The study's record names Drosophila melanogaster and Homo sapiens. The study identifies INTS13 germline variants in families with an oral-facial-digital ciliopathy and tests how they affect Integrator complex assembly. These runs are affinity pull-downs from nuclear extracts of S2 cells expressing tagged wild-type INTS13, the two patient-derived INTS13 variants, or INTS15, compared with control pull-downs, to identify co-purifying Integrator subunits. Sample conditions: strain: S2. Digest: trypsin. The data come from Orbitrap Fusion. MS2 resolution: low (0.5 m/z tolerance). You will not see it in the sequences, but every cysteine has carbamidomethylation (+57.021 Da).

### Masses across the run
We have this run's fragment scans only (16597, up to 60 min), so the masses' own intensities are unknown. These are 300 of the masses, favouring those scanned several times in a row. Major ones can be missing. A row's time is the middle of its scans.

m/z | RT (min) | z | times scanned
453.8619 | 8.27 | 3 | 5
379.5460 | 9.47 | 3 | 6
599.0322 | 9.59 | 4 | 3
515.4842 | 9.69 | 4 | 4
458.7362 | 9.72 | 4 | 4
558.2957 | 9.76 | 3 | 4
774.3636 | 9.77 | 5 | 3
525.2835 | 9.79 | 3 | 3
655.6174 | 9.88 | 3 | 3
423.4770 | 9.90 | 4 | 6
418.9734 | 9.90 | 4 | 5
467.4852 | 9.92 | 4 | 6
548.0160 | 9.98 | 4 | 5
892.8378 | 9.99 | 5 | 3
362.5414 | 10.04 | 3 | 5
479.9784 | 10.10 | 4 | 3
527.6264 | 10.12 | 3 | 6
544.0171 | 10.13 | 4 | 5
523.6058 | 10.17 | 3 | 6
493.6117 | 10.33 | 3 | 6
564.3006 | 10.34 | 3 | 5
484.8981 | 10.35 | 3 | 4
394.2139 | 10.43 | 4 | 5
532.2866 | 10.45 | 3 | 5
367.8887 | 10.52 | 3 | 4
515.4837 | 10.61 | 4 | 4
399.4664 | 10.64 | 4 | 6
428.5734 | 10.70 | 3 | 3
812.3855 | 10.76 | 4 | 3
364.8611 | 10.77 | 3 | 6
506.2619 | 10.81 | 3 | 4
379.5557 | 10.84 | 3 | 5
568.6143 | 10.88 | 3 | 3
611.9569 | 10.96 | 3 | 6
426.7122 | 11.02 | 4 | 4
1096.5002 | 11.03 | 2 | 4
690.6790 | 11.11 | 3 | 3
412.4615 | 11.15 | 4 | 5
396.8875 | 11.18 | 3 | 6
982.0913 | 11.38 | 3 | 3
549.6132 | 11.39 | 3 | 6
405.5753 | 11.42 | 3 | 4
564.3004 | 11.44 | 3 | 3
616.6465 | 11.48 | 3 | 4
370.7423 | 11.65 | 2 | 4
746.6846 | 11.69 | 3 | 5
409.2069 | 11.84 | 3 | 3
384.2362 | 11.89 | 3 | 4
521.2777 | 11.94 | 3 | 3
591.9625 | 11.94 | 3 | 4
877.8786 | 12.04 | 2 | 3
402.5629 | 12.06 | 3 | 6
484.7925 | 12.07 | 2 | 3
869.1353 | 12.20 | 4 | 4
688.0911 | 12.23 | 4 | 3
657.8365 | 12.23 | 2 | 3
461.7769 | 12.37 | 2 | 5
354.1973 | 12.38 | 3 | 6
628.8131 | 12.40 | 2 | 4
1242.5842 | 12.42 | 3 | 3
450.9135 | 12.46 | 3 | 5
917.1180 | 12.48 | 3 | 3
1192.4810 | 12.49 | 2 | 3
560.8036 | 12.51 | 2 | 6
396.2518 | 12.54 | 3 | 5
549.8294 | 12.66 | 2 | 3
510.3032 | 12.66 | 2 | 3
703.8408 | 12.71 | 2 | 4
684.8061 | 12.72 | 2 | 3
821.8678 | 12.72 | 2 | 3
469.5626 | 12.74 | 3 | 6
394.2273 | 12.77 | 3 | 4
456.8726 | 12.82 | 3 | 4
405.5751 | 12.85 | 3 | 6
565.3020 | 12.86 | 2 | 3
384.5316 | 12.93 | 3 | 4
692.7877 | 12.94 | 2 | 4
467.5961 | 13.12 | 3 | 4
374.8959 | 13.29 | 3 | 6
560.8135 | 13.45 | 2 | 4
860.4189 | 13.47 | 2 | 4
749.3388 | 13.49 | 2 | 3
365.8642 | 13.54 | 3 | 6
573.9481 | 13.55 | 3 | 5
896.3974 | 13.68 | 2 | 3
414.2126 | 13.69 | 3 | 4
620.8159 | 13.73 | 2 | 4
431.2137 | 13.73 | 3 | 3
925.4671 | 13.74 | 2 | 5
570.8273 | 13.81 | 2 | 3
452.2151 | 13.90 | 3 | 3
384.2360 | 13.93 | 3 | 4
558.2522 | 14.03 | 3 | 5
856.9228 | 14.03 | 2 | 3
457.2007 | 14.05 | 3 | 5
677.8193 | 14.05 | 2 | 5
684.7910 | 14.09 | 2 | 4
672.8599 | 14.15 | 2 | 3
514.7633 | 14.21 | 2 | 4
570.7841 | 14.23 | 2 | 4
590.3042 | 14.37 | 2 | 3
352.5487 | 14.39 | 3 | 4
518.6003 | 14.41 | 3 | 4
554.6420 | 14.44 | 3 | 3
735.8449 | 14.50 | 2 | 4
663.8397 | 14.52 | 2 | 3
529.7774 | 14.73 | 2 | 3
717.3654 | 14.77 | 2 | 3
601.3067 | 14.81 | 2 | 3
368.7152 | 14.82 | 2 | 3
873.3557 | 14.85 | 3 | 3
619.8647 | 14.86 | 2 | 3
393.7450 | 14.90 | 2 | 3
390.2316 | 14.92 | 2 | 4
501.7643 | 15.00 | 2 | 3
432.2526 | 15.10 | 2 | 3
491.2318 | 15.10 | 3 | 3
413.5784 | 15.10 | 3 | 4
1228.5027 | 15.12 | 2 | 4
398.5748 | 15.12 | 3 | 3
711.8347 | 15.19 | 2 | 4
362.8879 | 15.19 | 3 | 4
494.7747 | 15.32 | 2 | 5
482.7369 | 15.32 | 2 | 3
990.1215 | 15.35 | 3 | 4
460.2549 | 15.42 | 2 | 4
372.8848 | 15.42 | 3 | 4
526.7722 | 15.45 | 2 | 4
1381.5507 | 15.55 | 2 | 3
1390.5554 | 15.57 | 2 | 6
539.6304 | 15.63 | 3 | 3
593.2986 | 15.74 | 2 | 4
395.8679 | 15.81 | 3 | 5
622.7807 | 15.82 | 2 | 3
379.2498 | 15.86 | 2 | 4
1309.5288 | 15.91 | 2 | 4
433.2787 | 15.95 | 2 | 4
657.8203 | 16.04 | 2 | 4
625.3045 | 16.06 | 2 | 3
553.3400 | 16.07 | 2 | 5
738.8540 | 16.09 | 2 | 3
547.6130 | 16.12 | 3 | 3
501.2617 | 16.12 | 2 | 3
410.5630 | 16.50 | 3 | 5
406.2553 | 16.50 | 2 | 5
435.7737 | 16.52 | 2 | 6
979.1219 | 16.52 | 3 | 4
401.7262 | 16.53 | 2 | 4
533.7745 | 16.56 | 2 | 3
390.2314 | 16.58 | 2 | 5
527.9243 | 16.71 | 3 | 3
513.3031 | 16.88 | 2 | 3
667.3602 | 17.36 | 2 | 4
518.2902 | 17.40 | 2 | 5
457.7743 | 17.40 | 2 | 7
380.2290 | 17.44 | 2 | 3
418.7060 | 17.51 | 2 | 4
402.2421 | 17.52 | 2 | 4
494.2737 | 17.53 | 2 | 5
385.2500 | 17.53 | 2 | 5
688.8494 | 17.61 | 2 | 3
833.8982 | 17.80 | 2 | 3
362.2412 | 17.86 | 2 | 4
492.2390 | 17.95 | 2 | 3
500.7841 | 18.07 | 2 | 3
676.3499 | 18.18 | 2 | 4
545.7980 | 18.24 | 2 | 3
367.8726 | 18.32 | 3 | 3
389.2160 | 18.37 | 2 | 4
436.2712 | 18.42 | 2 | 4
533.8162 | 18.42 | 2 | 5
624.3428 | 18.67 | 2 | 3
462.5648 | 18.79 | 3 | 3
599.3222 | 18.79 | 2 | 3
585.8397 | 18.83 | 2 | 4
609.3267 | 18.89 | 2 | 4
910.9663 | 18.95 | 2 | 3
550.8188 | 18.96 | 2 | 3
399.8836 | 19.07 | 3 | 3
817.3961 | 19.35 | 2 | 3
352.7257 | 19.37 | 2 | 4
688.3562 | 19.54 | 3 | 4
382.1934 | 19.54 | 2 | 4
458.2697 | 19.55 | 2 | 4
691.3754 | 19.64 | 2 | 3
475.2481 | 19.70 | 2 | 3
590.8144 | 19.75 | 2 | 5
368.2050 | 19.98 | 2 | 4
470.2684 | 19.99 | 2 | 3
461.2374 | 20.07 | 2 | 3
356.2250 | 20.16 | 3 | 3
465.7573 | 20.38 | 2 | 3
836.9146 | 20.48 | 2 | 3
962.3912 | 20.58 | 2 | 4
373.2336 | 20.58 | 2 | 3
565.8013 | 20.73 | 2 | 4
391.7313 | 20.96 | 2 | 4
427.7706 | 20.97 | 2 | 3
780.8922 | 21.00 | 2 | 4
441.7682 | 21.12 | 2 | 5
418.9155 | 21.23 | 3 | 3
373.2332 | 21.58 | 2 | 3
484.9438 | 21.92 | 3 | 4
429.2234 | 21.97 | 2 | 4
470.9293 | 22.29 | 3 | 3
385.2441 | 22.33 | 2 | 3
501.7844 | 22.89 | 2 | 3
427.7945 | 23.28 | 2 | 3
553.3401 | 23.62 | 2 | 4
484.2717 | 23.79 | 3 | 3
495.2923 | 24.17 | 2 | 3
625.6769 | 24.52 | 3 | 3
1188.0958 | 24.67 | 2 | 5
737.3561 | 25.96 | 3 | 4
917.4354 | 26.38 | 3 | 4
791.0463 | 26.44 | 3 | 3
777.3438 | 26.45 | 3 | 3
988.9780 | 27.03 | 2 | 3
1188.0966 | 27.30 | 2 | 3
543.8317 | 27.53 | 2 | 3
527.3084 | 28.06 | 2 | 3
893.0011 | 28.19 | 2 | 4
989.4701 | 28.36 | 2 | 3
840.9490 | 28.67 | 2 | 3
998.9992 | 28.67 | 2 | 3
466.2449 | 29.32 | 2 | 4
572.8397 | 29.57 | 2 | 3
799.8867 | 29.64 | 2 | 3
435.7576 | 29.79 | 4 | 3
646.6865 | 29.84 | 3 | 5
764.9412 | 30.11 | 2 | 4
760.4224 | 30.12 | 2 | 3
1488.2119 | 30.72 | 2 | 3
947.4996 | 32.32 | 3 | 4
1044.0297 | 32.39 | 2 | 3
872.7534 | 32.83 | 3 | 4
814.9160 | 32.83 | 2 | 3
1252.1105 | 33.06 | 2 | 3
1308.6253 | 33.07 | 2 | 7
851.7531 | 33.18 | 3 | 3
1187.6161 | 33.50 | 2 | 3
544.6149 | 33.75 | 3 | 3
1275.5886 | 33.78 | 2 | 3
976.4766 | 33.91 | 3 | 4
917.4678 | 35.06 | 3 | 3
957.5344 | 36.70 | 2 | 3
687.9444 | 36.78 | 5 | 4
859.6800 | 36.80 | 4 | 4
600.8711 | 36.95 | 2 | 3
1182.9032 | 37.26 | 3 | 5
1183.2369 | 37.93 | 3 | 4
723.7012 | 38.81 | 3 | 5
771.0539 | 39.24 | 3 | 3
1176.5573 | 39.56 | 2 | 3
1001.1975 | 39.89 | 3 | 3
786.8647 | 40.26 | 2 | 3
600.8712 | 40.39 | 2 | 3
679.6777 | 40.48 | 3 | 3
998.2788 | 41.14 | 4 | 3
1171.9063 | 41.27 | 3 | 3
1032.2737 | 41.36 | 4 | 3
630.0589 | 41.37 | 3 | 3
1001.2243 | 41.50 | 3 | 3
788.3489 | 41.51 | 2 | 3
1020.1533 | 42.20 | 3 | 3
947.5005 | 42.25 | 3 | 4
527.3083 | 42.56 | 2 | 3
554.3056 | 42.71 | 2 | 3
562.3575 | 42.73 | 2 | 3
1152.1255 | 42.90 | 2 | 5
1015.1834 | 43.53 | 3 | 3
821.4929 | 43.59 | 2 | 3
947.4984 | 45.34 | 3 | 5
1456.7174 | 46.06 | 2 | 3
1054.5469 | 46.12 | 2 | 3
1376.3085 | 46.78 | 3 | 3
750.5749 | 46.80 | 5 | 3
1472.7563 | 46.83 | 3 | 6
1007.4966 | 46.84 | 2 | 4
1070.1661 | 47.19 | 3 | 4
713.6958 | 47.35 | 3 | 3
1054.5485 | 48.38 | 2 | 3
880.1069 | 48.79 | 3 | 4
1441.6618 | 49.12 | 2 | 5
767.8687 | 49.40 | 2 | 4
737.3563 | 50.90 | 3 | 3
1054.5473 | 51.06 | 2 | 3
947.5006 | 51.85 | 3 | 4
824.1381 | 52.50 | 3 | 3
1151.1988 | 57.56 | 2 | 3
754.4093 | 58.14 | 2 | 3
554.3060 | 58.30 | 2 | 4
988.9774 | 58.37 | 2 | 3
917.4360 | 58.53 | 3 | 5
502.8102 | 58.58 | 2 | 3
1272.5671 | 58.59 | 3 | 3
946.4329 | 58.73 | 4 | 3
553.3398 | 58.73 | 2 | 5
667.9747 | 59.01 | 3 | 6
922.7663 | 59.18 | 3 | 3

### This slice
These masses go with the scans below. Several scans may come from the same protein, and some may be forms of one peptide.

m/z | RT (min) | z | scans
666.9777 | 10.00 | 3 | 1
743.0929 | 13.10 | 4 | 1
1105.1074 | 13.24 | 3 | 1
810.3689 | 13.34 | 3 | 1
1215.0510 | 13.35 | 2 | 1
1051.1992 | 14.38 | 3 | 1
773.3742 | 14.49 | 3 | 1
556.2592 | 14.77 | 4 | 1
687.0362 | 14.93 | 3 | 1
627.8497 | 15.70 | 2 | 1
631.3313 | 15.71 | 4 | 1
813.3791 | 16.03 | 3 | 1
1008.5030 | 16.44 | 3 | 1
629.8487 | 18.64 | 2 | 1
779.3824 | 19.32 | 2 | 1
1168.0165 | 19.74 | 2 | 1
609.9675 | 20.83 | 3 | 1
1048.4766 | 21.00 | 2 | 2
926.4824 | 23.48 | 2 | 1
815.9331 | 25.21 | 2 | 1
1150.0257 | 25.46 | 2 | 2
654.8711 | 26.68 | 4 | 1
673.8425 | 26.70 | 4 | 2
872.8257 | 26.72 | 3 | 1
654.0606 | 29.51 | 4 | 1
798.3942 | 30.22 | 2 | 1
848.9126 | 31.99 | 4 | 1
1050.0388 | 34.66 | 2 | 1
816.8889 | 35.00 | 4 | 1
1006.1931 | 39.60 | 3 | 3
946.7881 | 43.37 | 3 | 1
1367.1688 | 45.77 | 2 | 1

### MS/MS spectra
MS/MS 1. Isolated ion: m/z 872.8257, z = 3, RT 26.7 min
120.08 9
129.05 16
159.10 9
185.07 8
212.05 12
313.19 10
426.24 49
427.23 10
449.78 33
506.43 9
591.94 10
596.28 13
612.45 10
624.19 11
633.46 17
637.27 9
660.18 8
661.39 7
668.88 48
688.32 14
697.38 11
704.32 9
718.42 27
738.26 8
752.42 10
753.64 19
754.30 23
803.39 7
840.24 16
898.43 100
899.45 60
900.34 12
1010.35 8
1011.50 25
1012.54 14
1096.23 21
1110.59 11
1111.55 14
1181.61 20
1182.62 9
Peptide candidates:
#1 KALIPNPSAEEDAVAVIPLADNLKK (90%)
Source protein: SD13619p (blanks, Q8MRY4)
Peak assignments: {"688.32": "y6", "898.43": "y8", "449.78": "y8^2", "1011.50": "y9", "506.43": "y9^2", "1110.59": "y10", "1181.61": "y11", "1096.23": "y21^2", "313.19": "b3", "426.24": "b4", "637.27": "b6", "633.46": "b12^2", "668.88": "b13^2", "718.42": "b14^2", "754.30": "b15^2", "129.05": "y1-H2O", "624.19": "b12-H2O^2", "427.23": "b4 isotope", "899.45": "y8 isotope", "1012.54": "y9 isotope", "1182.62": "y11 isotope"}

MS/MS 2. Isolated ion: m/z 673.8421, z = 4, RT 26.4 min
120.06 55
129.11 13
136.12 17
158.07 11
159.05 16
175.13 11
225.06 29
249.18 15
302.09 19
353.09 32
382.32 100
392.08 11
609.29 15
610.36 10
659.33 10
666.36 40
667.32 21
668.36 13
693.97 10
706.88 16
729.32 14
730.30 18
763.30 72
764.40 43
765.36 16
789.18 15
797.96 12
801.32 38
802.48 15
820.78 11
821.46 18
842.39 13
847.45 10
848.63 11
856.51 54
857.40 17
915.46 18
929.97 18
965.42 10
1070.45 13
Peptide candidates:
#1 SHQPGTPSLEHLQLDAFAPGGYTLR (99%)
Source protein: Capicua, isoform G (cic, A0A0B4KGD7)
Peak assignments: {"175.13": "y1", "609.29": "y5", "666.36": "y6", "382.32": "y7^2", "729.32": "y20^3", "225.06": "b2", "353.09": "b3", "706.88": "b13^2", "820.78": "b15^2", "856.51": "b16^2", "929.97": "b17^2", "965.42": "b18^2", "158.07": "y1-NH3", "847.45": "b16-H2O^2", "763.30": "y7 or b14^2", "120.06": "imm(F)", "136.12": "imm(Y)", "667.32": "y6 isotope"}

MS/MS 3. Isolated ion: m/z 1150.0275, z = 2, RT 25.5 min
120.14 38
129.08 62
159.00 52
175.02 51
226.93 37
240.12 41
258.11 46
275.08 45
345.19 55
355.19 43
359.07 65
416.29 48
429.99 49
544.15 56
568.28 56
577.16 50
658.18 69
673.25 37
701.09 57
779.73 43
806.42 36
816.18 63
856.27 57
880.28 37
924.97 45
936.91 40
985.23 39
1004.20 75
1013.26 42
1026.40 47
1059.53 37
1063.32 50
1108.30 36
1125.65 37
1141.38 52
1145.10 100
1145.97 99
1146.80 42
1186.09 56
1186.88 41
Peptide candidates:
#1 ATGEAFVQFESQDDTEQALGR (90%)
Source protein: Glorund, isoform D (glo, A0ACD4DAT6)
Peak assignments: {"175.02": "y1", "345.19": "y3", "416.29": "y4", "544.15": "y5", "673.25": "y6", "1004.20": "y9", "359.07": "b4", "429.99": "b5", "577.16": "b6", "658.18": "b7-H2O", "120.14": "imm(F)"}

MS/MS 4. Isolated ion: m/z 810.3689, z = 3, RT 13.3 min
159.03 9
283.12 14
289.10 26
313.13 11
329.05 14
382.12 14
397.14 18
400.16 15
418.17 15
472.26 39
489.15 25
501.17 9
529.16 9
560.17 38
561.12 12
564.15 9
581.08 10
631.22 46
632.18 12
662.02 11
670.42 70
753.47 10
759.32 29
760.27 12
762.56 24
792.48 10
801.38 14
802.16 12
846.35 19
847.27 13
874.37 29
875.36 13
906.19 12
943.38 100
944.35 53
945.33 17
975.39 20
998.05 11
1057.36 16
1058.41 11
Peptide candidates:
#1 SASTATGTDNPSPANNPSQAAAEGGR (99%)
Source protein: E3 ubiquitin-protein ligase Iruka (Iru, Q9VHI7)
Peak assignments: {"289.10": "y3", "489.15": "y5", "560.17": "y6", "631.22": "y7", "759.32": "y8", "846.35": "y9", "943.38": "y10", "472.26": "y10^2", "1057.36": "y11", "529.16": "y11^2", "670.42": "y14^2", "762.56": "y16^2", "159.03": "b2", "906.19": "b10", "792.48": "b17^2", "753.47": "y16-H2O^2", "329.05": "b4-H2O", "501.17": "b6-H2O", "975.39": "a11", "400.16": "b5-H2O or y4-H2O", "418.17": "y4 or b5", "561.12": "y6 isotope", "632.18": "y7 isotope", "760.27": "y8 isotope", "847.27": "y9 isotope", "944.35": "y10 isotope", "1058.41": "y11 isotope"}

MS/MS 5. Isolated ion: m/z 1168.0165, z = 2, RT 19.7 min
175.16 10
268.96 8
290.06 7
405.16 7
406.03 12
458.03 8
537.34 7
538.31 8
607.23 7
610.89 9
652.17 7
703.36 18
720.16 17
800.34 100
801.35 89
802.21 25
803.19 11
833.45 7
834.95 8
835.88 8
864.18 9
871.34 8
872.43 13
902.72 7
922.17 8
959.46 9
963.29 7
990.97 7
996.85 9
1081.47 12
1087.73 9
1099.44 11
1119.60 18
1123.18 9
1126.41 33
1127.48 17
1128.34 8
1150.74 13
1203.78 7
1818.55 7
Peptide candidates:
#1 LMCEDDSIDEPASAPPTTTQR via the M+1 peak (90%)
Source protein: Capicua, isoform G (cic, A0A0B4KGD7)
Peak assignments: {"175.16": "y1", "703.36": "y6", "800.34": "y7", "871.34": "y8", "1126.41": "y11", "405.16": "b3", "833.45": "b7-H2O", "1127.48": "y11 isotope"}

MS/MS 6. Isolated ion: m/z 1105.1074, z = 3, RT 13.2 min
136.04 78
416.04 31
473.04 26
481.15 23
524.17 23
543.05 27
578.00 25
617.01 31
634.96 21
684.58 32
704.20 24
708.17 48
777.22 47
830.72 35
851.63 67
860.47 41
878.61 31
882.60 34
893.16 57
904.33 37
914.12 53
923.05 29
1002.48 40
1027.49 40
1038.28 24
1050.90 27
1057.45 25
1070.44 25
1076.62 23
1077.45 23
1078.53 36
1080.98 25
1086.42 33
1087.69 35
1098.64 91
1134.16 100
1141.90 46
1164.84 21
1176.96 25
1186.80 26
Peptide candidates: unknown

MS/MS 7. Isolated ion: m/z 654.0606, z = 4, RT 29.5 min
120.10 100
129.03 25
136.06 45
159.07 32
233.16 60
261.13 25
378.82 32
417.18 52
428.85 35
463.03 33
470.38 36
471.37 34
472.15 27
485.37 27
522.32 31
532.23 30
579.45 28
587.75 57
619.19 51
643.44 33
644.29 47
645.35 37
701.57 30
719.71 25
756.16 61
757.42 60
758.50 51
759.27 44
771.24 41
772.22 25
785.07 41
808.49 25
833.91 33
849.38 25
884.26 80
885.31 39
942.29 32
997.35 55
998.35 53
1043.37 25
Peptide candidates:
#1 LFEDHELLVDNLMTWHSDAGNR via the M+1 peak (98%)
Source protein: LD06925p (pico, Q9VWB7)
Peak assignments: {"417.18": "y4", "532.23": "y5", "619.19": "y6", "756.16": "y7", "942.29": "y8", "1043.37": "y9", "522.32": "y9^2", "587.75": "y10^2", "644.29": "y11^2", "701.57": "y12^2", "808.49": "y14^2", "833.91": "y21^3", "261.13": "b2", "771.24": "b6", "884.26": "b7", "719.71": "b12^2", "233.16": "a2", "997.35": "b8 or b16^2", "120.10": "imm(F)", "159.07": "imm(W)", "772.22": "b6 isotope", "885.31": "b7 isotope"}

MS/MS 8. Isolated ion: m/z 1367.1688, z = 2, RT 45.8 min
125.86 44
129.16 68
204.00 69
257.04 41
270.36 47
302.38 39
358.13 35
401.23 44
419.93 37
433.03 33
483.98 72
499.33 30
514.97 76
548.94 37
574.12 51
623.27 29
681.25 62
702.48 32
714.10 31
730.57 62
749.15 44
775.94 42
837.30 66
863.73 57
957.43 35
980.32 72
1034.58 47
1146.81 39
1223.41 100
Peptide candidates: no peptide assigned

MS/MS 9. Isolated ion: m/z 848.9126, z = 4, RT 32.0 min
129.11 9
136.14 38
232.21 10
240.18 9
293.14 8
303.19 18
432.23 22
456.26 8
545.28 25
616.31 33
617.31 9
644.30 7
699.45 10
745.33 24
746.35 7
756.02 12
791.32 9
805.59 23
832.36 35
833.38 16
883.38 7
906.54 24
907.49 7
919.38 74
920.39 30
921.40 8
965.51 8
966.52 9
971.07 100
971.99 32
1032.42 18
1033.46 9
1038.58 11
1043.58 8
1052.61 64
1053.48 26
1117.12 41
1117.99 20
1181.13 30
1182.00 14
Peptide candidates:
#1 KATVEDFPLCVHLVSDEYEQLSSEALEAGR (99%)
Source protein: Large ribosomal subunit protein uL16 (RpL10, O61231)
Peak assignments: {"232.21": "y2", "303.19": "y3", "432.23": "y4", "545.28": "y5", "616.31": "y6", "745.33": "y7", "832.36": "y8", "919.38": "y9", "1032.42": "y10", "644.30": "b6", "699.45": "b12^2", "756.02": "b13^2", "805.59": "b14^2", "906.54": "b16^2", "971.07": "b17^2", "1052.61": "b18^2", "1117.12": "b19^2", "1181.13": "b20^2", "1043.58": "b18-H2O^2", "791.32": "b7 or y14^2", "136.14": "imm(Y)", "617.31": "y6 isotope", "746.35": "y7 isotope", "833.38": "y8 isotope", "920.39": "y9 isotope", "1033.46": "y10 isotope"}

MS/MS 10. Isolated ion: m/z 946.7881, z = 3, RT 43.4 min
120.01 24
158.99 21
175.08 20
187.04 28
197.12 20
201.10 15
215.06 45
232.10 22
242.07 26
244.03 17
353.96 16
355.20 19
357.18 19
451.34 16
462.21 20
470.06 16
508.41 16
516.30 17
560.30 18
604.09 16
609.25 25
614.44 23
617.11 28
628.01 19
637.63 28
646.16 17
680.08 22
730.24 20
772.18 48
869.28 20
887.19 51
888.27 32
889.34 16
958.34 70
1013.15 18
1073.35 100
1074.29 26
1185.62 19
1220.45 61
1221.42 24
Peptide candidates:
#1 VDPGTFLSASASLSATLFDADYFTEGR (99%)
Source protein: Isoform 2 of Box A-binding factor (srp, P52172-2)
Peak assignments: {"175.08": "y1", "232.10": "y2", "462.21": "y4", "609.25": "y5", "772.18": "y6", "887.19": "y7", "958.34": "y8", "1073.35": "y9", "1220.45": "y10", "215.06": "b2", "470.06": "b5", "617.11": "b6", "730.24": "b7", "869.28": "y7-H2O", "187.04": "a2", "120.01": "imm(F)", "1074.29": "y9 isotope", "1221.42": "y10 isotope"}

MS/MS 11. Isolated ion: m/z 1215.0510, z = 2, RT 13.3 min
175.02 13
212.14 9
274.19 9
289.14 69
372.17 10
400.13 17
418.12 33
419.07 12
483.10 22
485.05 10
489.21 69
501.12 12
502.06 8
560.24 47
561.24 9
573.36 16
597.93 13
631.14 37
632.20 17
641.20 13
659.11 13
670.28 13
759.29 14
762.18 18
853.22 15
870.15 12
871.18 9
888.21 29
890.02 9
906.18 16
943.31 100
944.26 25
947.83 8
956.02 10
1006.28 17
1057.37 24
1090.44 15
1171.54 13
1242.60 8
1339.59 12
The same neutral mass as scan 4, in a different charge state and at about the same time. Recurring here: that scan's y5, y6, y7, y8, y10, y11, y14^2 and y16^2.
Peptide candidates:
#1 SASTATGTDNPSPANNPSQAAAEGGR (99%)
Source protein: E3 ubiquitin-protein ligase Iruka (Iru, Q9VHI7)
Peak assignments: {"175.02": "y1", "289.14": "y3", "489.21": "y5", "560.24": "y6", "631.14": "y7", "759.29": "y8", "943.31": "y10", "1057.37": "y11", "1171.54": "y12", "1242.60": "y13", "1339.59": "y14", "670.28": "y14^2", "762.18": "y16^2", "956.02": "y20^2", "1006.28": "y21^2", "906.18": "b10", "1090.44": "b12", "947.83": "y20-NH3^2", "501.12": "b6-H2O", "659.11": "b8-H2O", "888.21": "b10-H2O", "400.13": "b5-H2O or y4-H2O", "418.12": "y4 or b5", "561.24": "y6 isotope", "632.20": "y7 isotope", "944.26": "y10 isotope"}

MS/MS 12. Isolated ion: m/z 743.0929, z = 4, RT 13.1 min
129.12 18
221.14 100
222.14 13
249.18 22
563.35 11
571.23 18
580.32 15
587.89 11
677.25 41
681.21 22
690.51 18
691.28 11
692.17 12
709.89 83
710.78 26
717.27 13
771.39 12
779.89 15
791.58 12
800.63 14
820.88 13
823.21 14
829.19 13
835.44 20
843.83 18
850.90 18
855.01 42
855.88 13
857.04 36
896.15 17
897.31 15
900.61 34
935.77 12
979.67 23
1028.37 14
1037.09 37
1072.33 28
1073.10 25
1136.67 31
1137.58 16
Peptide candidates:
#1 TFSSSSTGAADSALQQQQHQHSNPGQNR (99%)
Source protein: E3 ubiquitin-protein ligase ZNRF1 (detr, Q9W3V3)
Peak assignments: {"571.23": "y5", "587.89": "y10^2", "779.89": "y13^2", "843.83": "y14^2", "900.61": "y15^2", "935.77": "y16^2", "979.67": "y17^2", "1037.09": "y18^2", "1072.33": "y19^2", "1136.67": "y21^2", "820.88": "y23^3", "249.18": "b2", "800.63": "b23^3", "221.14": "a2"}

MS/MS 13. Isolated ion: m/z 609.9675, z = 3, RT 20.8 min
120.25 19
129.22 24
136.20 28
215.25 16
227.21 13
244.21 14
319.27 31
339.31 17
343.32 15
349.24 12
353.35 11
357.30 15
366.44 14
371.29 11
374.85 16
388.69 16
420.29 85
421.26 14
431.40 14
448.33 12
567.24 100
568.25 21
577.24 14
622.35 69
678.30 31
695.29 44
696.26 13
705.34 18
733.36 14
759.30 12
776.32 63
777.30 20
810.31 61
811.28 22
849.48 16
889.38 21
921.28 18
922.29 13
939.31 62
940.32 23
Peptide candidates:
#1 YGKVEQALEDQFTSGR (99%)
Source protein: Small ribosomal subunit protein eS8 (RpS8, Q8MLY8)
Peak assignments: {"319.27": "y3", "420.29": "y4", "567.24": "y5", "695.29": "y6", "810.31": "y7", "939.31": "y8", "349.24": "b3", "448.33": "b4", "577.24": "b5", "705.34": "b6", "353.35": "b6^2", "776.32": "b7", "388.69": "b7^2", "889.38": "b8", "678.30": "y6-NH3", "759.30": "b7-NH3", "622.35": "b11-H2O^2", "421.26": "y4 isotope", "568.25": "y5 isotope", "696.26": "y6 isotope", "777.30": "b7 isotope", "811.28": "y7 isotope", "940.32": "y8 isotope"}

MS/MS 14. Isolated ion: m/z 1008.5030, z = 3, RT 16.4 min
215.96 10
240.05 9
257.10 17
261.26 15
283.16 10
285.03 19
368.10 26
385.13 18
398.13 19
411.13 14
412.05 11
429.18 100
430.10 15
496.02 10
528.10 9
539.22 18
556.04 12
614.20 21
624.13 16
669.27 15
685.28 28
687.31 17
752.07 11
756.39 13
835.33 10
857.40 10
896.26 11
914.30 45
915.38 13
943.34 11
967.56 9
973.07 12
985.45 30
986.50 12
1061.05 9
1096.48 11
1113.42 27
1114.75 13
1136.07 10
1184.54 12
Peptide candidates:
#1 SQSLSALQQQQQQQQQAGAAGTAAGQPANK (90%)
Source protein: Capicua, isoform G (cic, A0A0B4KGD7)
Peak assignments: {"429.18": "y4", "614.20": "y6", "685.28": "y7", "756.39": "y8", "857.40": "y9", "914.30": "y10", "985.45": "y11", "1113.42": "y13", "1184.54": "y14", "215.96": "b2", "687.31": "b7", "943.34": "b9", "411.13": "y4-H2O", "539.22": "y5-H2O", "285.03": "b3-H2O", "398.13": "b4-H2O", "669.27": "b7-H2O", "430.10": "y4 isotope", "915.38": "y10 isotope", "986.50": "y11 isotope"}

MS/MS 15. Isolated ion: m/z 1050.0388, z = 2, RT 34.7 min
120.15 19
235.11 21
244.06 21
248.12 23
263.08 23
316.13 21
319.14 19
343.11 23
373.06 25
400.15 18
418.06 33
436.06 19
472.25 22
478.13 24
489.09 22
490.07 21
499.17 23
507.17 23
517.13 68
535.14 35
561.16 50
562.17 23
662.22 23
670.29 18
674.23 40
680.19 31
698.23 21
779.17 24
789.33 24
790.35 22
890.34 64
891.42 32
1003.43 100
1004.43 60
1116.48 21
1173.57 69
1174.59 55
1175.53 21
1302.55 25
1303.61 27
Peptide candidates:
#1 GSGSFVYVEGIITDINQATK (99%)
Source protein: Capicua, isoform G (cic, A0A0B4KGD7)
Peak assignments: {"248.12": "y2", "319.14": "y3", "561.16": "y5", "674.23": "y6", "789.33": "y7", "890.34": "y8", "1003.43": "y9", "1116.48": "y10", "1173.57": "y11", "1302.55": "y12", "436.06": "b5", "535.14": "b6", "698.23": "b7", "418.06": "b5-H2O", "517.13": "b6-H2O", "680.19": "b7-H2O", "779.17": "b8-H2O", "507.17": "a6", "670.29": "a7", "120.15": "imm(F)", "562.17": "y5 isotope", "891.42": "y8 isotope", "1004.43": "y9 isotope", "1174.59": "y11 isotope"}

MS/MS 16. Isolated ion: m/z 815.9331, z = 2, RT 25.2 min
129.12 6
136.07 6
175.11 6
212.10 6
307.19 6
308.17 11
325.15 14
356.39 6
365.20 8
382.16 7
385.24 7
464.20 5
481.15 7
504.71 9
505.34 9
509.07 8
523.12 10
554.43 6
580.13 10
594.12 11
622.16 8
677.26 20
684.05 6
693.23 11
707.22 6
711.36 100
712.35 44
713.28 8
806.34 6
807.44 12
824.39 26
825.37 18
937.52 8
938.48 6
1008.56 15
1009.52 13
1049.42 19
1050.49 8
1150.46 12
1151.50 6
Peptide candidates:
#1 NPIGVTPFQPTGGAFK (98%)
Source protein: Capicua, isoform G (cic, A0A0B4KGD7)
Peak assignments: {"365.20": "y3", "580.13": "y6", "677.26": "y7", "1049.42": "y10", "1150.46": "y11", "212.10": "b2", "325.15": "b3", "382.16": "b4", "481.15": "b5", "129.12": "y1-H2O", "307.19": "b3-H2O", "308.17": "b3-NH3", "464.20": "b5-NH3", "937.52": "b9-NH3", "1050.49": "y10 isotope", "1151.50": "y11 isotope"}

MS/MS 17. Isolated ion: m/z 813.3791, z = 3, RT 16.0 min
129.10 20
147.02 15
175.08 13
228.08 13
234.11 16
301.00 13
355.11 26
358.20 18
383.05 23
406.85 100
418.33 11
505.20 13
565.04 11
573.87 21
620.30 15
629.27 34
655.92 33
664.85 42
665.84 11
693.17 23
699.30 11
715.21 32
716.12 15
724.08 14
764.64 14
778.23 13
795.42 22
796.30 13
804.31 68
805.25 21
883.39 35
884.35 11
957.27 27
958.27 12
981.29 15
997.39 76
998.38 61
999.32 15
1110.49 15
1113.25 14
Peptide candidates:
#1 SAEEHSTSGAN(deam)GQAINAPPLSGGER (75%)
Source protein: Capicua, isoform G (cic, A0A0B4KGD7), if the peptide is right
Peak assignments: {"175.08": "y1", "505.20": "y5", "715.21": "y7", "358.20": "y7^2", "406.85": "y8^2", "883.39": "y9", "997.39": "y10", "1110.49": "y11", "957.27": "b10", "565.04": "b12^2", "629.27": "b13^2", "664.85": "b14^2", "778.23": "b16^2", "620.30": "b13-H2O^2", "716.12": "y7 isotope", "884.35": "y9 isotope", "958.27": "b10 isotope", "998.38": "y10 isotope"}

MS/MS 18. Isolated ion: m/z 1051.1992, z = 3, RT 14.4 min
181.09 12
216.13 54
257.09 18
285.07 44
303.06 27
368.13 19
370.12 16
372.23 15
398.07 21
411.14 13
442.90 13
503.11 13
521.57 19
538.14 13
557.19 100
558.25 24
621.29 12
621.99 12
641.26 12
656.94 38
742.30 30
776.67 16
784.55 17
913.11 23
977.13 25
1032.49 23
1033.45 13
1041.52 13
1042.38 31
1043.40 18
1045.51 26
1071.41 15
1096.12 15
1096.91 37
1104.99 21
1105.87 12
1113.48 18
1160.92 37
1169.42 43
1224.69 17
Against scan 14, the neutral mass is about 128.09 Da heavier. The peaks in common include scan 14's b2. Shifted by that mass: scan 14's b9 to 1071.41 (b10 here), y4 to 557.19 (y5 here), y6 to 742.30 (y7 here), y10 to 1042.38 (y11 here), y11 to 1113.48 (y12 here).
Peptide candidates:
#1 SQSLSALQQQQQQQQQAGAAGTAAGQPANKK (99%)
Source protein: Capicua, isoform G (cic, A0A0B4KGD7)
Peak assignments: {"557.19": "y5", "742.30": "y7", "442.90": "y9^2", "1042.38": "y11", "1113.48": "y12", "621.29": "y14^2", "656.94": "y15^2", "913.11": "y19^2", "977.13": "y20^2", "1041.52": "y21^2", "1104.99": "y22^2", "1169.42": "y23^2", "216.13": "b2", "303.06": "b3", "503.11": "b5", "1071.41": "b10", "257.09": "y2-H2O", "1096.12": "y22-H2O^2", "285.07": "b3-H2O", "398.07": "b4-H2O", "1160.92": "b23-H2O^2", "558.25": "y5 isotope", "1043.40": "y11 isotope"}

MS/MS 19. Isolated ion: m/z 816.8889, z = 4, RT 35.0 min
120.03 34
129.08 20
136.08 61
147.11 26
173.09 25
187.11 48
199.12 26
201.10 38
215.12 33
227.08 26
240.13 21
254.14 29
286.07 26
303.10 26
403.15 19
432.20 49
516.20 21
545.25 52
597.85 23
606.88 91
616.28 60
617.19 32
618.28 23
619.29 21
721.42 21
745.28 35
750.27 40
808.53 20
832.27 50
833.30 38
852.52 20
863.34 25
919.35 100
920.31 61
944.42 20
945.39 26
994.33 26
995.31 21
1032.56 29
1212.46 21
Relative to scan 9, this peptide measures about 128.09 Da lighter. The peaks in common include scan 9's y3, y4, y5, y6, y7, y8, y9 and y10. Moved by the same mass: that scan's b6 to 516.20 (b5 here).
Peptide candidates:
#1 ATVEDFPLCVHLVSDEYEQLSSEALEAGR (90%)
Source protein: Large ribosomal subunit protein uL16 (RpL10, O61231)
Peak assignments: {"303.10": "y3", "432.20": "y4", "545.25": "y5", "616.28": "y6", "745.28": "y7", "832.27": "y8", "919.35": "y9", "1032.56": "y10", "173.09": "b2", "201.10": "b4^2", "516.20": "b5", "286.07": "y3-NH3", "254.14": "b3-H2O", "120.03": "imm(F)", "136.08": "imm(Y)", "617.19": "y6 isotope", "920.31": "y9 isotope"}

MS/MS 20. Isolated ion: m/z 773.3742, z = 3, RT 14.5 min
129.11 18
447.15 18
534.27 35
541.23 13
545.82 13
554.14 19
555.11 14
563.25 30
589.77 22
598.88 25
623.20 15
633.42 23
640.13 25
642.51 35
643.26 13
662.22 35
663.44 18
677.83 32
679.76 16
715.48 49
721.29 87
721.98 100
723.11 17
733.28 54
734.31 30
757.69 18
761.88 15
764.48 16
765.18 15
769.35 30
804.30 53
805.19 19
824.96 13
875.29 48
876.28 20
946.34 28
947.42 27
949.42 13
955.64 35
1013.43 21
Peptide candidates:
#1 LAGGNQVGGGGSTSASAAAAAQSSANR (90%)
Source protein: Zinc finger protein hangover (hang, Q9VXG1)
Peak assignments: {"447.15": "y4", "534.27": "y5", "662.22": "y6", "733.28": "y7", "804.30": "y8", "875.29": "y9", "946.34": "y10", "541.23": "b6", "640.13": "b7", "721.98": "b18^2", "757.69": "b19^2", "563.25": "b14-H2O^2", "598.88": "b15-H2O^2", "642.51": "b16-H2O^2", "677.83": "b17-H2O^2", "734.31": "y7 isotope", "805.19": "y8 isotope", "876.28": "y9 isotope"}

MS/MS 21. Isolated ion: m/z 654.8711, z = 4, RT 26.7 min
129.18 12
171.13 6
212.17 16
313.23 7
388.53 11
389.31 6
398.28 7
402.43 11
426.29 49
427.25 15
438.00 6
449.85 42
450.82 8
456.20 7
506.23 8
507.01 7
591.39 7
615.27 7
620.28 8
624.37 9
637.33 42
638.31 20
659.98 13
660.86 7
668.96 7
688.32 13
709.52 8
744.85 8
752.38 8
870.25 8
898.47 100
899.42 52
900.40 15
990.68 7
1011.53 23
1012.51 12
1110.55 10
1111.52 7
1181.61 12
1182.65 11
The same neutral mass as scan 1, at another charge and at about the same time. Recurring here: that scan's b6, b13^2, y6, y8, y8^2, y9, y10 and y11.
Peptide candidates:
#1 KALIPNPSAEEDAVAVIPLADNLKK (90%)
Source protein: SD13619p (blanks, Q8MRY4)
Peak assignments: {"688.32": "y6", "898.47": "y8", "449.85": "y8^2", "1011.53": "y9", "1110.55": "y10", "1181.61": "y11", "591.39": "y11^2", "990.68": "y19^2", "313.23": "b3", "426.29": "b4", "637.33": "b6", "668.96": "b13^2", "620.28": "b6-NH3", "624.37": "b12-H2O^2", "659.98": "b13-H2O^2", "709.52": "b14-H2O^2", "744.85": "b15-H2O^2", "398.28": "a4", "506.23": "b5-NH3 or y9^2", "427.25": "b4 isotope", "638.31": "b6 isotope", "899.42": "y8 isotope", "1012.51": "y9 isotope", "1111.52": "y10 isotope", "1182.65": "y11 isotope"}

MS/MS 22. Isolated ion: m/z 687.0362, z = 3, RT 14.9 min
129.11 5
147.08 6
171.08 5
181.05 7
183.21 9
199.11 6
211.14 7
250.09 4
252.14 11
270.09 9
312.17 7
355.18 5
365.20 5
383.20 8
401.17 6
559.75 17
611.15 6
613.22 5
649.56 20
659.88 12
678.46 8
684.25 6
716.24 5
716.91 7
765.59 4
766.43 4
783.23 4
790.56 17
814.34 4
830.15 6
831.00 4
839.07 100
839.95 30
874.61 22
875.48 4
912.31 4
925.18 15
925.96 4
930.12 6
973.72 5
Peptide candidates:
#1 LPTAPPTSSHQQAQQQLVK (99%)
Source protein: Capicua, isoform G (cic, A0A0B4KGD7)
Peak assignments: {"147.08": "y1", "814.34": "y7", "790.56": "y14^2", "839.07": "y15^2", "874.61": "y16^2", "925.18": "y17^2", "973.72": "y18^2", "211.14": "b2", "312.17": "b3", "383.20": "b4", "678.46": "b7", "129.11": "y1-H2O", "365.20": "b4-H2O", "183.21": "a2", "355.18": "a4", "559.75": "b11^2 or y15^3"}

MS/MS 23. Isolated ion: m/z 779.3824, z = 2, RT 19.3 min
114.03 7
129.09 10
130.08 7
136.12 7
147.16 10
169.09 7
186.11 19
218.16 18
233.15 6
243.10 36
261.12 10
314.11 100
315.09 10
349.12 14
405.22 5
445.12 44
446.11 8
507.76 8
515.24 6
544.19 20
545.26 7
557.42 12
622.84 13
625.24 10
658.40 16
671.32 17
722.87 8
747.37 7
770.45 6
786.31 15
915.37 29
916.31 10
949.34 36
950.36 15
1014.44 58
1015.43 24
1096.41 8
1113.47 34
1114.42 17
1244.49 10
Peptide candidates:
#1 (ac)-AEAMVVEDRPAEAK (99%)
Source protein: E3 ubiquitin-protein ligase Iruka (Iru, Q9VHI7)
Peak assignments: {"147.16": "y1", "218.16": "y2", "515.24": "y5", "671.32": "y6", "786.31": "y7", "915.37": "y8", "1014.44": "y9", "507.76": "y9^2", "1113.47": "y10", "557.42": "y10^2", "1244.49": "y11", "622.84": "y11^2", "658.40": "y12^2", "722.87": "y13^2", "114.03": "b1", "243.10": "b2", "314.11": "b3", "445.12": "b4", "544.19": "b5", "129.09": "y1-H2O", "1096.41": "y10-NH3", "625.24": "b6-H2O", "770.45": "p-H2O^2", "446.11": "b4 isotope", "545.26": "b5 isotope", "916.31": "y8 isotope", "1015.43": "y9 isotope", "1114.42": "y10 isotope"}

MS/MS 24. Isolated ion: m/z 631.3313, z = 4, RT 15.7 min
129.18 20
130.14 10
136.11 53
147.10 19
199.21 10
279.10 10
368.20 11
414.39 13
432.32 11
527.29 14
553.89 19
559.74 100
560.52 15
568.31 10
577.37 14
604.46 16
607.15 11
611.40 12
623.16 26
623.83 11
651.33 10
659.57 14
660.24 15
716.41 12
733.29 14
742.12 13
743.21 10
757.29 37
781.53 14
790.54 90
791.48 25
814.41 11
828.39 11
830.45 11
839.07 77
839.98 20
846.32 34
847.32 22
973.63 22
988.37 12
Relative to scan 22, this peptide measures about 463.21 Da heavier. Recurring here: that scan's y1, y7, y14^2, y15^2 and y18^2. Shifted by that mass: that scan's b4 to 846.32 (b8 here).
Peptide candidates:
#1 YDGKLPTAPPTSSHQQAQQQLVK (90%)
Source protein: Capicua, isoform G (cic, A0A0B4KGD7)
Peak assignments: {"147.10": "y1", "814.41": "y7", "604.46": "y10^2", "432.32": "y11^3", "742.12": "y13^2", "790.54": "y14^2", "839.07": "y15^2", "559.74": "y15^3", "973.63": "y18^2", "279.10": "b2", "577.37": "b5", "846.32": "b8", "129.18": "y1-H2O", "757.29": "b7-H2O", "828.39": "b8-H2O", "136.11": "imm(Y)", "847.32": "b8 isotope"}

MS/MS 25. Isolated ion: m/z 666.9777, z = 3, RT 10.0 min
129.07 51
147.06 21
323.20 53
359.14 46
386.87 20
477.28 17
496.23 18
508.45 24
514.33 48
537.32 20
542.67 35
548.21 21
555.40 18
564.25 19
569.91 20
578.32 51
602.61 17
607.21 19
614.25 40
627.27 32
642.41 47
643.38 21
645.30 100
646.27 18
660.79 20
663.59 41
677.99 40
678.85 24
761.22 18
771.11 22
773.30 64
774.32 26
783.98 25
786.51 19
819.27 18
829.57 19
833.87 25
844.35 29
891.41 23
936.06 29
Peptide candidates:
#1 KLEECHDDGAAGAPATSAAK (99%)
Source protein: Capicua, isoform G (cic, A0A0B4KGD7)
Peak assignments: {"147.06": "y1", "477.28": "y5", "548.21": "y6", "645.30": "y7", "323.20": "y7^2", "773.30": "y9", "844.35": "y10", "936.06": "y19^2", "514.33": "b8^2", "542.67": "b9^2", "578.32": "b10^2", "614.25": "b11^2", "642.41": "b12^2", "677.99": "b13^2", "508.45": "b15^3", "891.41": "b18^2", "129.07": "y1-H2O", "627.27": "y7-H2O", "359.14": "y4-NH3 or y8^2", "646.27": "y7 isotope", "774.32": "y9 isotope"}

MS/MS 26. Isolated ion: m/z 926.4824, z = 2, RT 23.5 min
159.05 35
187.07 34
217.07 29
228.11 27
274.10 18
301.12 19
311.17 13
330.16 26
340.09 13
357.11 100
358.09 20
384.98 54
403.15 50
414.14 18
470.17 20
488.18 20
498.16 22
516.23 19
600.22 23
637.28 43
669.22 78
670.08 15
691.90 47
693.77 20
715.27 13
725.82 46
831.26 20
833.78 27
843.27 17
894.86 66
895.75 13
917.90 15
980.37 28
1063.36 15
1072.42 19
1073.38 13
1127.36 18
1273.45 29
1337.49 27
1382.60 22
Peptide candidates:
#1 INEIPNVQINAEEVNR (90%)
Source protein: E3 ubiquitin-protein ligase Iruka (Iru, Q9VHI7)
Peak assignments: {"831.26": "y7", "1072.42": "y9", "1382.60": "y12", "691.90": "y12^2", "228.11": "b2", "357.11": "b3", "470.17": "b4", "340.09": "b3-NH3", "358.09": "b3 isotope", "1073.38": "y9 isotope"}

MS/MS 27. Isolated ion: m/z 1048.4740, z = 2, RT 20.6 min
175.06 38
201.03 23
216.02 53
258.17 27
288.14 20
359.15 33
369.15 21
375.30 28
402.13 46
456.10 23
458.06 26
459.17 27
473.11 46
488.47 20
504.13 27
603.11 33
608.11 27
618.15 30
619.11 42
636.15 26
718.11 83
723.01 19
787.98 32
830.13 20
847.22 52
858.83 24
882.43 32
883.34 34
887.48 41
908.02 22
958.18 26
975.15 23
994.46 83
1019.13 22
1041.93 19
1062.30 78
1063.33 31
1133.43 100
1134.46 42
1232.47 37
Peptide candidates:
#1 NTGEAYVEVASQEDVEEAR (99%)
Source protein: Glorund, isoform D (glo, A0ACD4DAT6)
Peak assignments: {"175.06": "y1", "375.30": "y3", "504.13": "y4", "603.11": "y5", "718.11": "y6", "975.15": "y8", "1062.30": "y9", "1133.43": "y10", "1232.47": "y11", "216.02": "b2", "402.13": "b4", "473.11": "b5", "636.15": "b6", "456.10": "b5-NH3", "618.15": "b6-H2O", "619.11": "b6-NH3", "608.11": "a6", "847.22": "y7 or b8-NH3", "1063.33": "y9 isotope", "1134.46": "y10 isotope"}

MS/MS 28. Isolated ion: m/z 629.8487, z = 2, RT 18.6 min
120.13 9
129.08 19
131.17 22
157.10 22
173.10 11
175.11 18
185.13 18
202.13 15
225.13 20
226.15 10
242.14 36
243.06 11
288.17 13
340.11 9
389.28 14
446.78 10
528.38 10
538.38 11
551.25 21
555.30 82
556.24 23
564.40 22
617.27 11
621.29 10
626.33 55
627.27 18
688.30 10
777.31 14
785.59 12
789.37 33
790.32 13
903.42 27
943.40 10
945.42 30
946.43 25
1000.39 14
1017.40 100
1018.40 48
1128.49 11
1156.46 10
Peptide candidates:
#1 IQNNYAPGIIR (99%)
Source protein: Capicua, isoform G (cic, A0A0B4KGD7)
Peak assignments: {"175.11": "y1", "288.17": "y2", "555.30": "y5", "626.33": "y6", "789.37": "y7", "903.42": "y8", "1017.40": "y9", "242.14": "b2", "157.10": "y1-H2O", "538.38": "y5-NH3", "1000.39": "y9-NH3", "1128.49": "y10-NH3", "225.13": "b2-NH3", "943.40": "a9", "556.24": "y5 isotope", "627.27": "y6 isotope", "790.32": "y7 isotope", "1018.40": "y9 isotope"}

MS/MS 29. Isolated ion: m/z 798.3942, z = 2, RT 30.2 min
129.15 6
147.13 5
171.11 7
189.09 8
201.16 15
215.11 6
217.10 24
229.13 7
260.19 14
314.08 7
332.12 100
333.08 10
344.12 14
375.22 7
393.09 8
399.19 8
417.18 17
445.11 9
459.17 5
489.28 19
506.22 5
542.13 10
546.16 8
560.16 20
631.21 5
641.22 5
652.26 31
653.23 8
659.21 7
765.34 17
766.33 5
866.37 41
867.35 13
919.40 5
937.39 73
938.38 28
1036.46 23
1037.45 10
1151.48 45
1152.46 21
Peptide candidates:
#1 TDDIDVATLYNDLK (99%)
Source protein: SD13619p (blanks, Q8MRY4)
Peak assignments: {"147.13": "y1", "260.19": "y2", "375.22": "y3", "489.28": "y4", "652.26": "y5", "765.34": "y6", "866.37": "y7", "937.39": "y8", "1036.46": "y9", "1151.48": "y10", "217.10": "b2", "332.12": "b3", "445.11": "b4", "560.16": "b5", "659.21": "b6", "129.15": "y1-H2O", "919.40": "y8-H2O", "314.08": "b3-H2O", "542.13": "b5-H2O", "641.22": "b6-H2O", "189.09": "a2", "417.18": "a4", "631.21": "a6", "653.23": "y5 isotope", "766.33": "y6 isotope", "867.35": "y7 isotope", "938.38": "y8 isotope", "1037.45": "y9 isotope", "1152.46": "y10 isotope"}

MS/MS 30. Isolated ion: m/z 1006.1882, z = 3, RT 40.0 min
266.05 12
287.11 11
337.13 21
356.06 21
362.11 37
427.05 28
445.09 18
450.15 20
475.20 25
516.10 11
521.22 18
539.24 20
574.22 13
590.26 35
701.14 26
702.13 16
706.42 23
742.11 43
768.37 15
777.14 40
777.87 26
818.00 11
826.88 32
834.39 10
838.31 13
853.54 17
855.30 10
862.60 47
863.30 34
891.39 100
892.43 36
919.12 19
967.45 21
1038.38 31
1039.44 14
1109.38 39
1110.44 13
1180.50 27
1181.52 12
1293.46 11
Peptide candidates:
#1 (ac)-MLSAANATATATHGAAAVAIAAAETYVITNK (99%)
Source protein: Capicua, isoform G (cic, A0A0B4KGD7)
Peak assignments: {"362.11": "y3", "475.20": "y4", "574.22": "y5", "838.31": "y7", "967.45": "y8", "1038.38": "y9", "1109.38": "y10", "1180.50": "y11", "1293.46": "y12", "834.39": "y26^3", "287.11": "b2", "445.09": "b4", "516.10": "b5", "701.14": "b7", "706.42": "b15^2", "742.11": "b16^2", "777.14": "b17^2", "826.88": "b18^2", "862.60": "b19^2", "919.12": "b20^2", "356.06": "b3-H2O", "427.05": "b4-H2O", "855.30": "b9-H2O", "818.00": "b18-H2O^2", "853.54": "b19-H2O^2", "768.37": "b17-H2O^2 or y15^2", "1039.44": "y9 isotope", "1110.44": "y10 isotope", "1181.52": "y11 isotope"}

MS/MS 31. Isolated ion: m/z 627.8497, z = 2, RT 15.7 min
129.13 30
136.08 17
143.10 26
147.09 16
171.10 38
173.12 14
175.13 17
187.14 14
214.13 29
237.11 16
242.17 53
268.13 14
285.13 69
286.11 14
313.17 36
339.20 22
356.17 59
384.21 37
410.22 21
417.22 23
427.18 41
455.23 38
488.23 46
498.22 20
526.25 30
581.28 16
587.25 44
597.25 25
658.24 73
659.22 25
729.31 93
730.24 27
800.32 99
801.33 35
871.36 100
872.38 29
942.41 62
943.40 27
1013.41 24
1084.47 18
Peptide candidates:
#1 VAAAAAAAAVANQR (99%)
Source protein: Capicua, isoform G (cic, A0A0B4KGD7)
Peak assignments: {"175.13": "y1", "417.22": "y3", "488.23": "y4", "587.25": "y5", "658.24": "y6", "729.31": "y7", "800.32": "y8", "871.36": "y9", "942.41": "y10", "1013.41": "y11", "1084.47": "y12", "171.10": "b2", "242.17": "b3", "313.17": "b4", "384.21": "b5", "455.23": "b6", "526.25": "b7", "597.25": "b8", "143.10": "a2", "214.13": "a3", "356.17": "a5", "427.18": "a6", "498.22": "a7", "285.13": "y2-H2O or a4", "659.22": "y6 isotope", "730.24": "y7 isotope", "801.33": "y8 isotope", "872.38": "y9 isotope", "943.40": "y10 isotope"}

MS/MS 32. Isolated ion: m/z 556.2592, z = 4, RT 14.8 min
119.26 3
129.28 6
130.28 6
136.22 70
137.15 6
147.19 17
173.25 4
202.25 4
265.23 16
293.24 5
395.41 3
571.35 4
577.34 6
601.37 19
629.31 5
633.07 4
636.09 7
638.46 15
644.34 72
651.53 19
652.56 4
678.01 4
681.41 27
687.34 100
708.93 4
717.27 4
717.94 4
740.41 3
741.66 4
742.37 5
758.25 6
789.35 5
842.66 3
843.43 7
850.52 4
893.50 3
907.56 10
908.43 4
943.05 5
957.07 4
Peptide candidates:
#1 YEELRDDNRLEPDGCNVK (99%)
Source protein: Large ribosomal subunit protein uL16 (RpL10, O61231)
Peak assignments: {"147.19": "y1", "577.34": "y5", "651.53": "y11^2", "601.37": "y15^3", "687.34": "y17^3", "293.24": "b2", "265.23": "a2", "893.50": "a7", "638.46": "y16-H2O^3 or y16-NH3^3", "681.41": "y17-H2O^3 or y17-NH3^3", "136.22": "imm(Y)"}

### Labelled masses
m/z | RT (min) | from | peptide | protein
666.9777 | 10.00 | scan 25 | KLEECHDDGAAGAPATSAAK | cic
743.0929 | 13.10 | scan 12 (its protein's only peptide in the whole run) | TFSSSSTGAADSALQQQQHQHSNPGQNR | detr (rests on one peptide)
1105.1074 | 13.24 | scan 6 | unknown | -
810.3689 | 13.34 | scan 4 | SASTATGTDNPSPANNPSQAAAEGGR | Iru
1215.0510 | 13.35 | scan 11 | SASTATGTDNPSPANNPSQAAAEGGR | Iru
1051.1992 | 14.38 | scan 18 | SQSLSALQQQQQQQQQAGAAGTAAGQPANKK | cic
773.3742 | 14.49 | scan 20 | LAGGNQVGGGGSTSASAAAAAQSSANR | hang
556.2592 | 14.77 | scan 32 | YEELRDDNRLEPDGCNVK | RpL10
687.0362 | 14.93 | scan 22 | LPTAPPTSSHQQAQQQLVK | cic
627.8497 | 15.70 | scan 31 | VAAAAAAAAVANQR | cic
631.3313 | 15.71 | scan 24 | YDGKLPTAPPTSSHQQAQQQLVK | cic
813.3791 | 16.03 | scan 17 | SAEEHSTSGAN(deam)GQAINAPPLSGGER (uncertain) | cic, if the peptide is right
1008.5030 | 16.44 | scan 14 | SQSLSALQQQQQQQQQAGAAGTAAGQPANK | cic
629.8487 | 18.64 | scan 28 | IQNNYAPGIIR | cic
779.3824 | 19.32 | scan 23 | (ac)-AEAMVVEDRPAEAK | Iru
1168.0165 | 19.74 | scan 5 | LMCEDDSIDEPASAPPTTTQR via the M+1 peak | cic
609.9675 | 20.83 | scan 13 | YGKVEQALEDQFTSGR | RpS8
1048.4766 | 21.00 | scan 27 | NTGEAYVEVASQEDVEEAR | glo
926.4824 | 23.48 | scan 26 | INEIPNVQINAEEVNR | Iru
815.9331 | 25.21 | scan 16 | NPIGVTPFQPTGGAFK | cic
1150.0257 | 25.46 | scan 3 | ATGEAFVQFESQDDTEQALGR | glo
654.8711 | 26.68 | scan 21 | KALIPNPSAEEDAVAVIPLADNLKK | blanks
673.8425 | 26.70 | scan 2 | SHQPGTPSLEHLQLDAFAPGGYTLR | cic
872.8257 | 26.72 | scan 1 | KALIPNPSAEEDAVAVIPLADNLKK | blanks
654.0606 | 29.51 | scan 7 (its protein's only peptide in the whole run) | LFEDHELLVDNLMTWHSDAGNR via the M+1 peak | pico (rests on one peptide)
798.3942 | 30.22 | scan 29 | TDDIDVATLYNDLK | blanks
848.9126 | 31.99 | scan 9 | KATVEDFPLCVHLVSDEYEQLSSEALEAGR | RpL10
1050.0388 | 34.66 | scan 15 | GSGSFVYVEGIITDINQATK | cic
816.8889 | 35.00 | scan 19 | ATVEDFPLCVHLVSDEYEQLSSEALEAGR | RpL10
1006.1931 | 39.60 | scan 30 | (ac)-MLSAANATATATHGAAAVAIAAAETYVITNK | cic
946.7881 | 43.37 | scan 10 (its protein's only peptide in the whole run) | VDPGTFLSASASLSATLFDADYFTEGR | srp (rests on one peptide)
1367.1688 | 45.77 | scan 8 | unknown | -

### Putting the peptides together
- Scans 1, 21 and 29: 2 peptides of SD13619p (blanks, Q8MRY4). These scans cover residues 21-45 and 211-224 of its 314 residues.
- Scans 2, 5, 14, 15, 16, 18, 22, 24, 25, 28, 30 and 31: 12 peptides of Capicua, isoform G (cic, A0A0B4KGD7). These scans cover residues 1-31, 305-315, 377-396, 491-513, 1120-1133, 1179-1198, 1201-1231, 1518-1533, 1685-1709 and 1981-2001 of its 2150 residues. Scan 17 may belong here too.
- Scans 3 and 27: 2 peptides of Glorund, isoform D (glo, A0ACD4DAT6). These scans cover residues 92-110 and 188-208 of its 586 residues.
- Scans 4, 11, 23 and 26: 3 peptides of E3 ubiquitin-protein ligase Iruka (Iru, Q9VHI7). These scans cover residues 2-15, 234-249 and 329-354 of its 380 residues.
- Scans 9, 19 and 32: 3 peptides of Large ribosomal subunit protein uL16 (RpL10, O61231). These scans cover residues 40-69 and 181-198 of its 218 residues.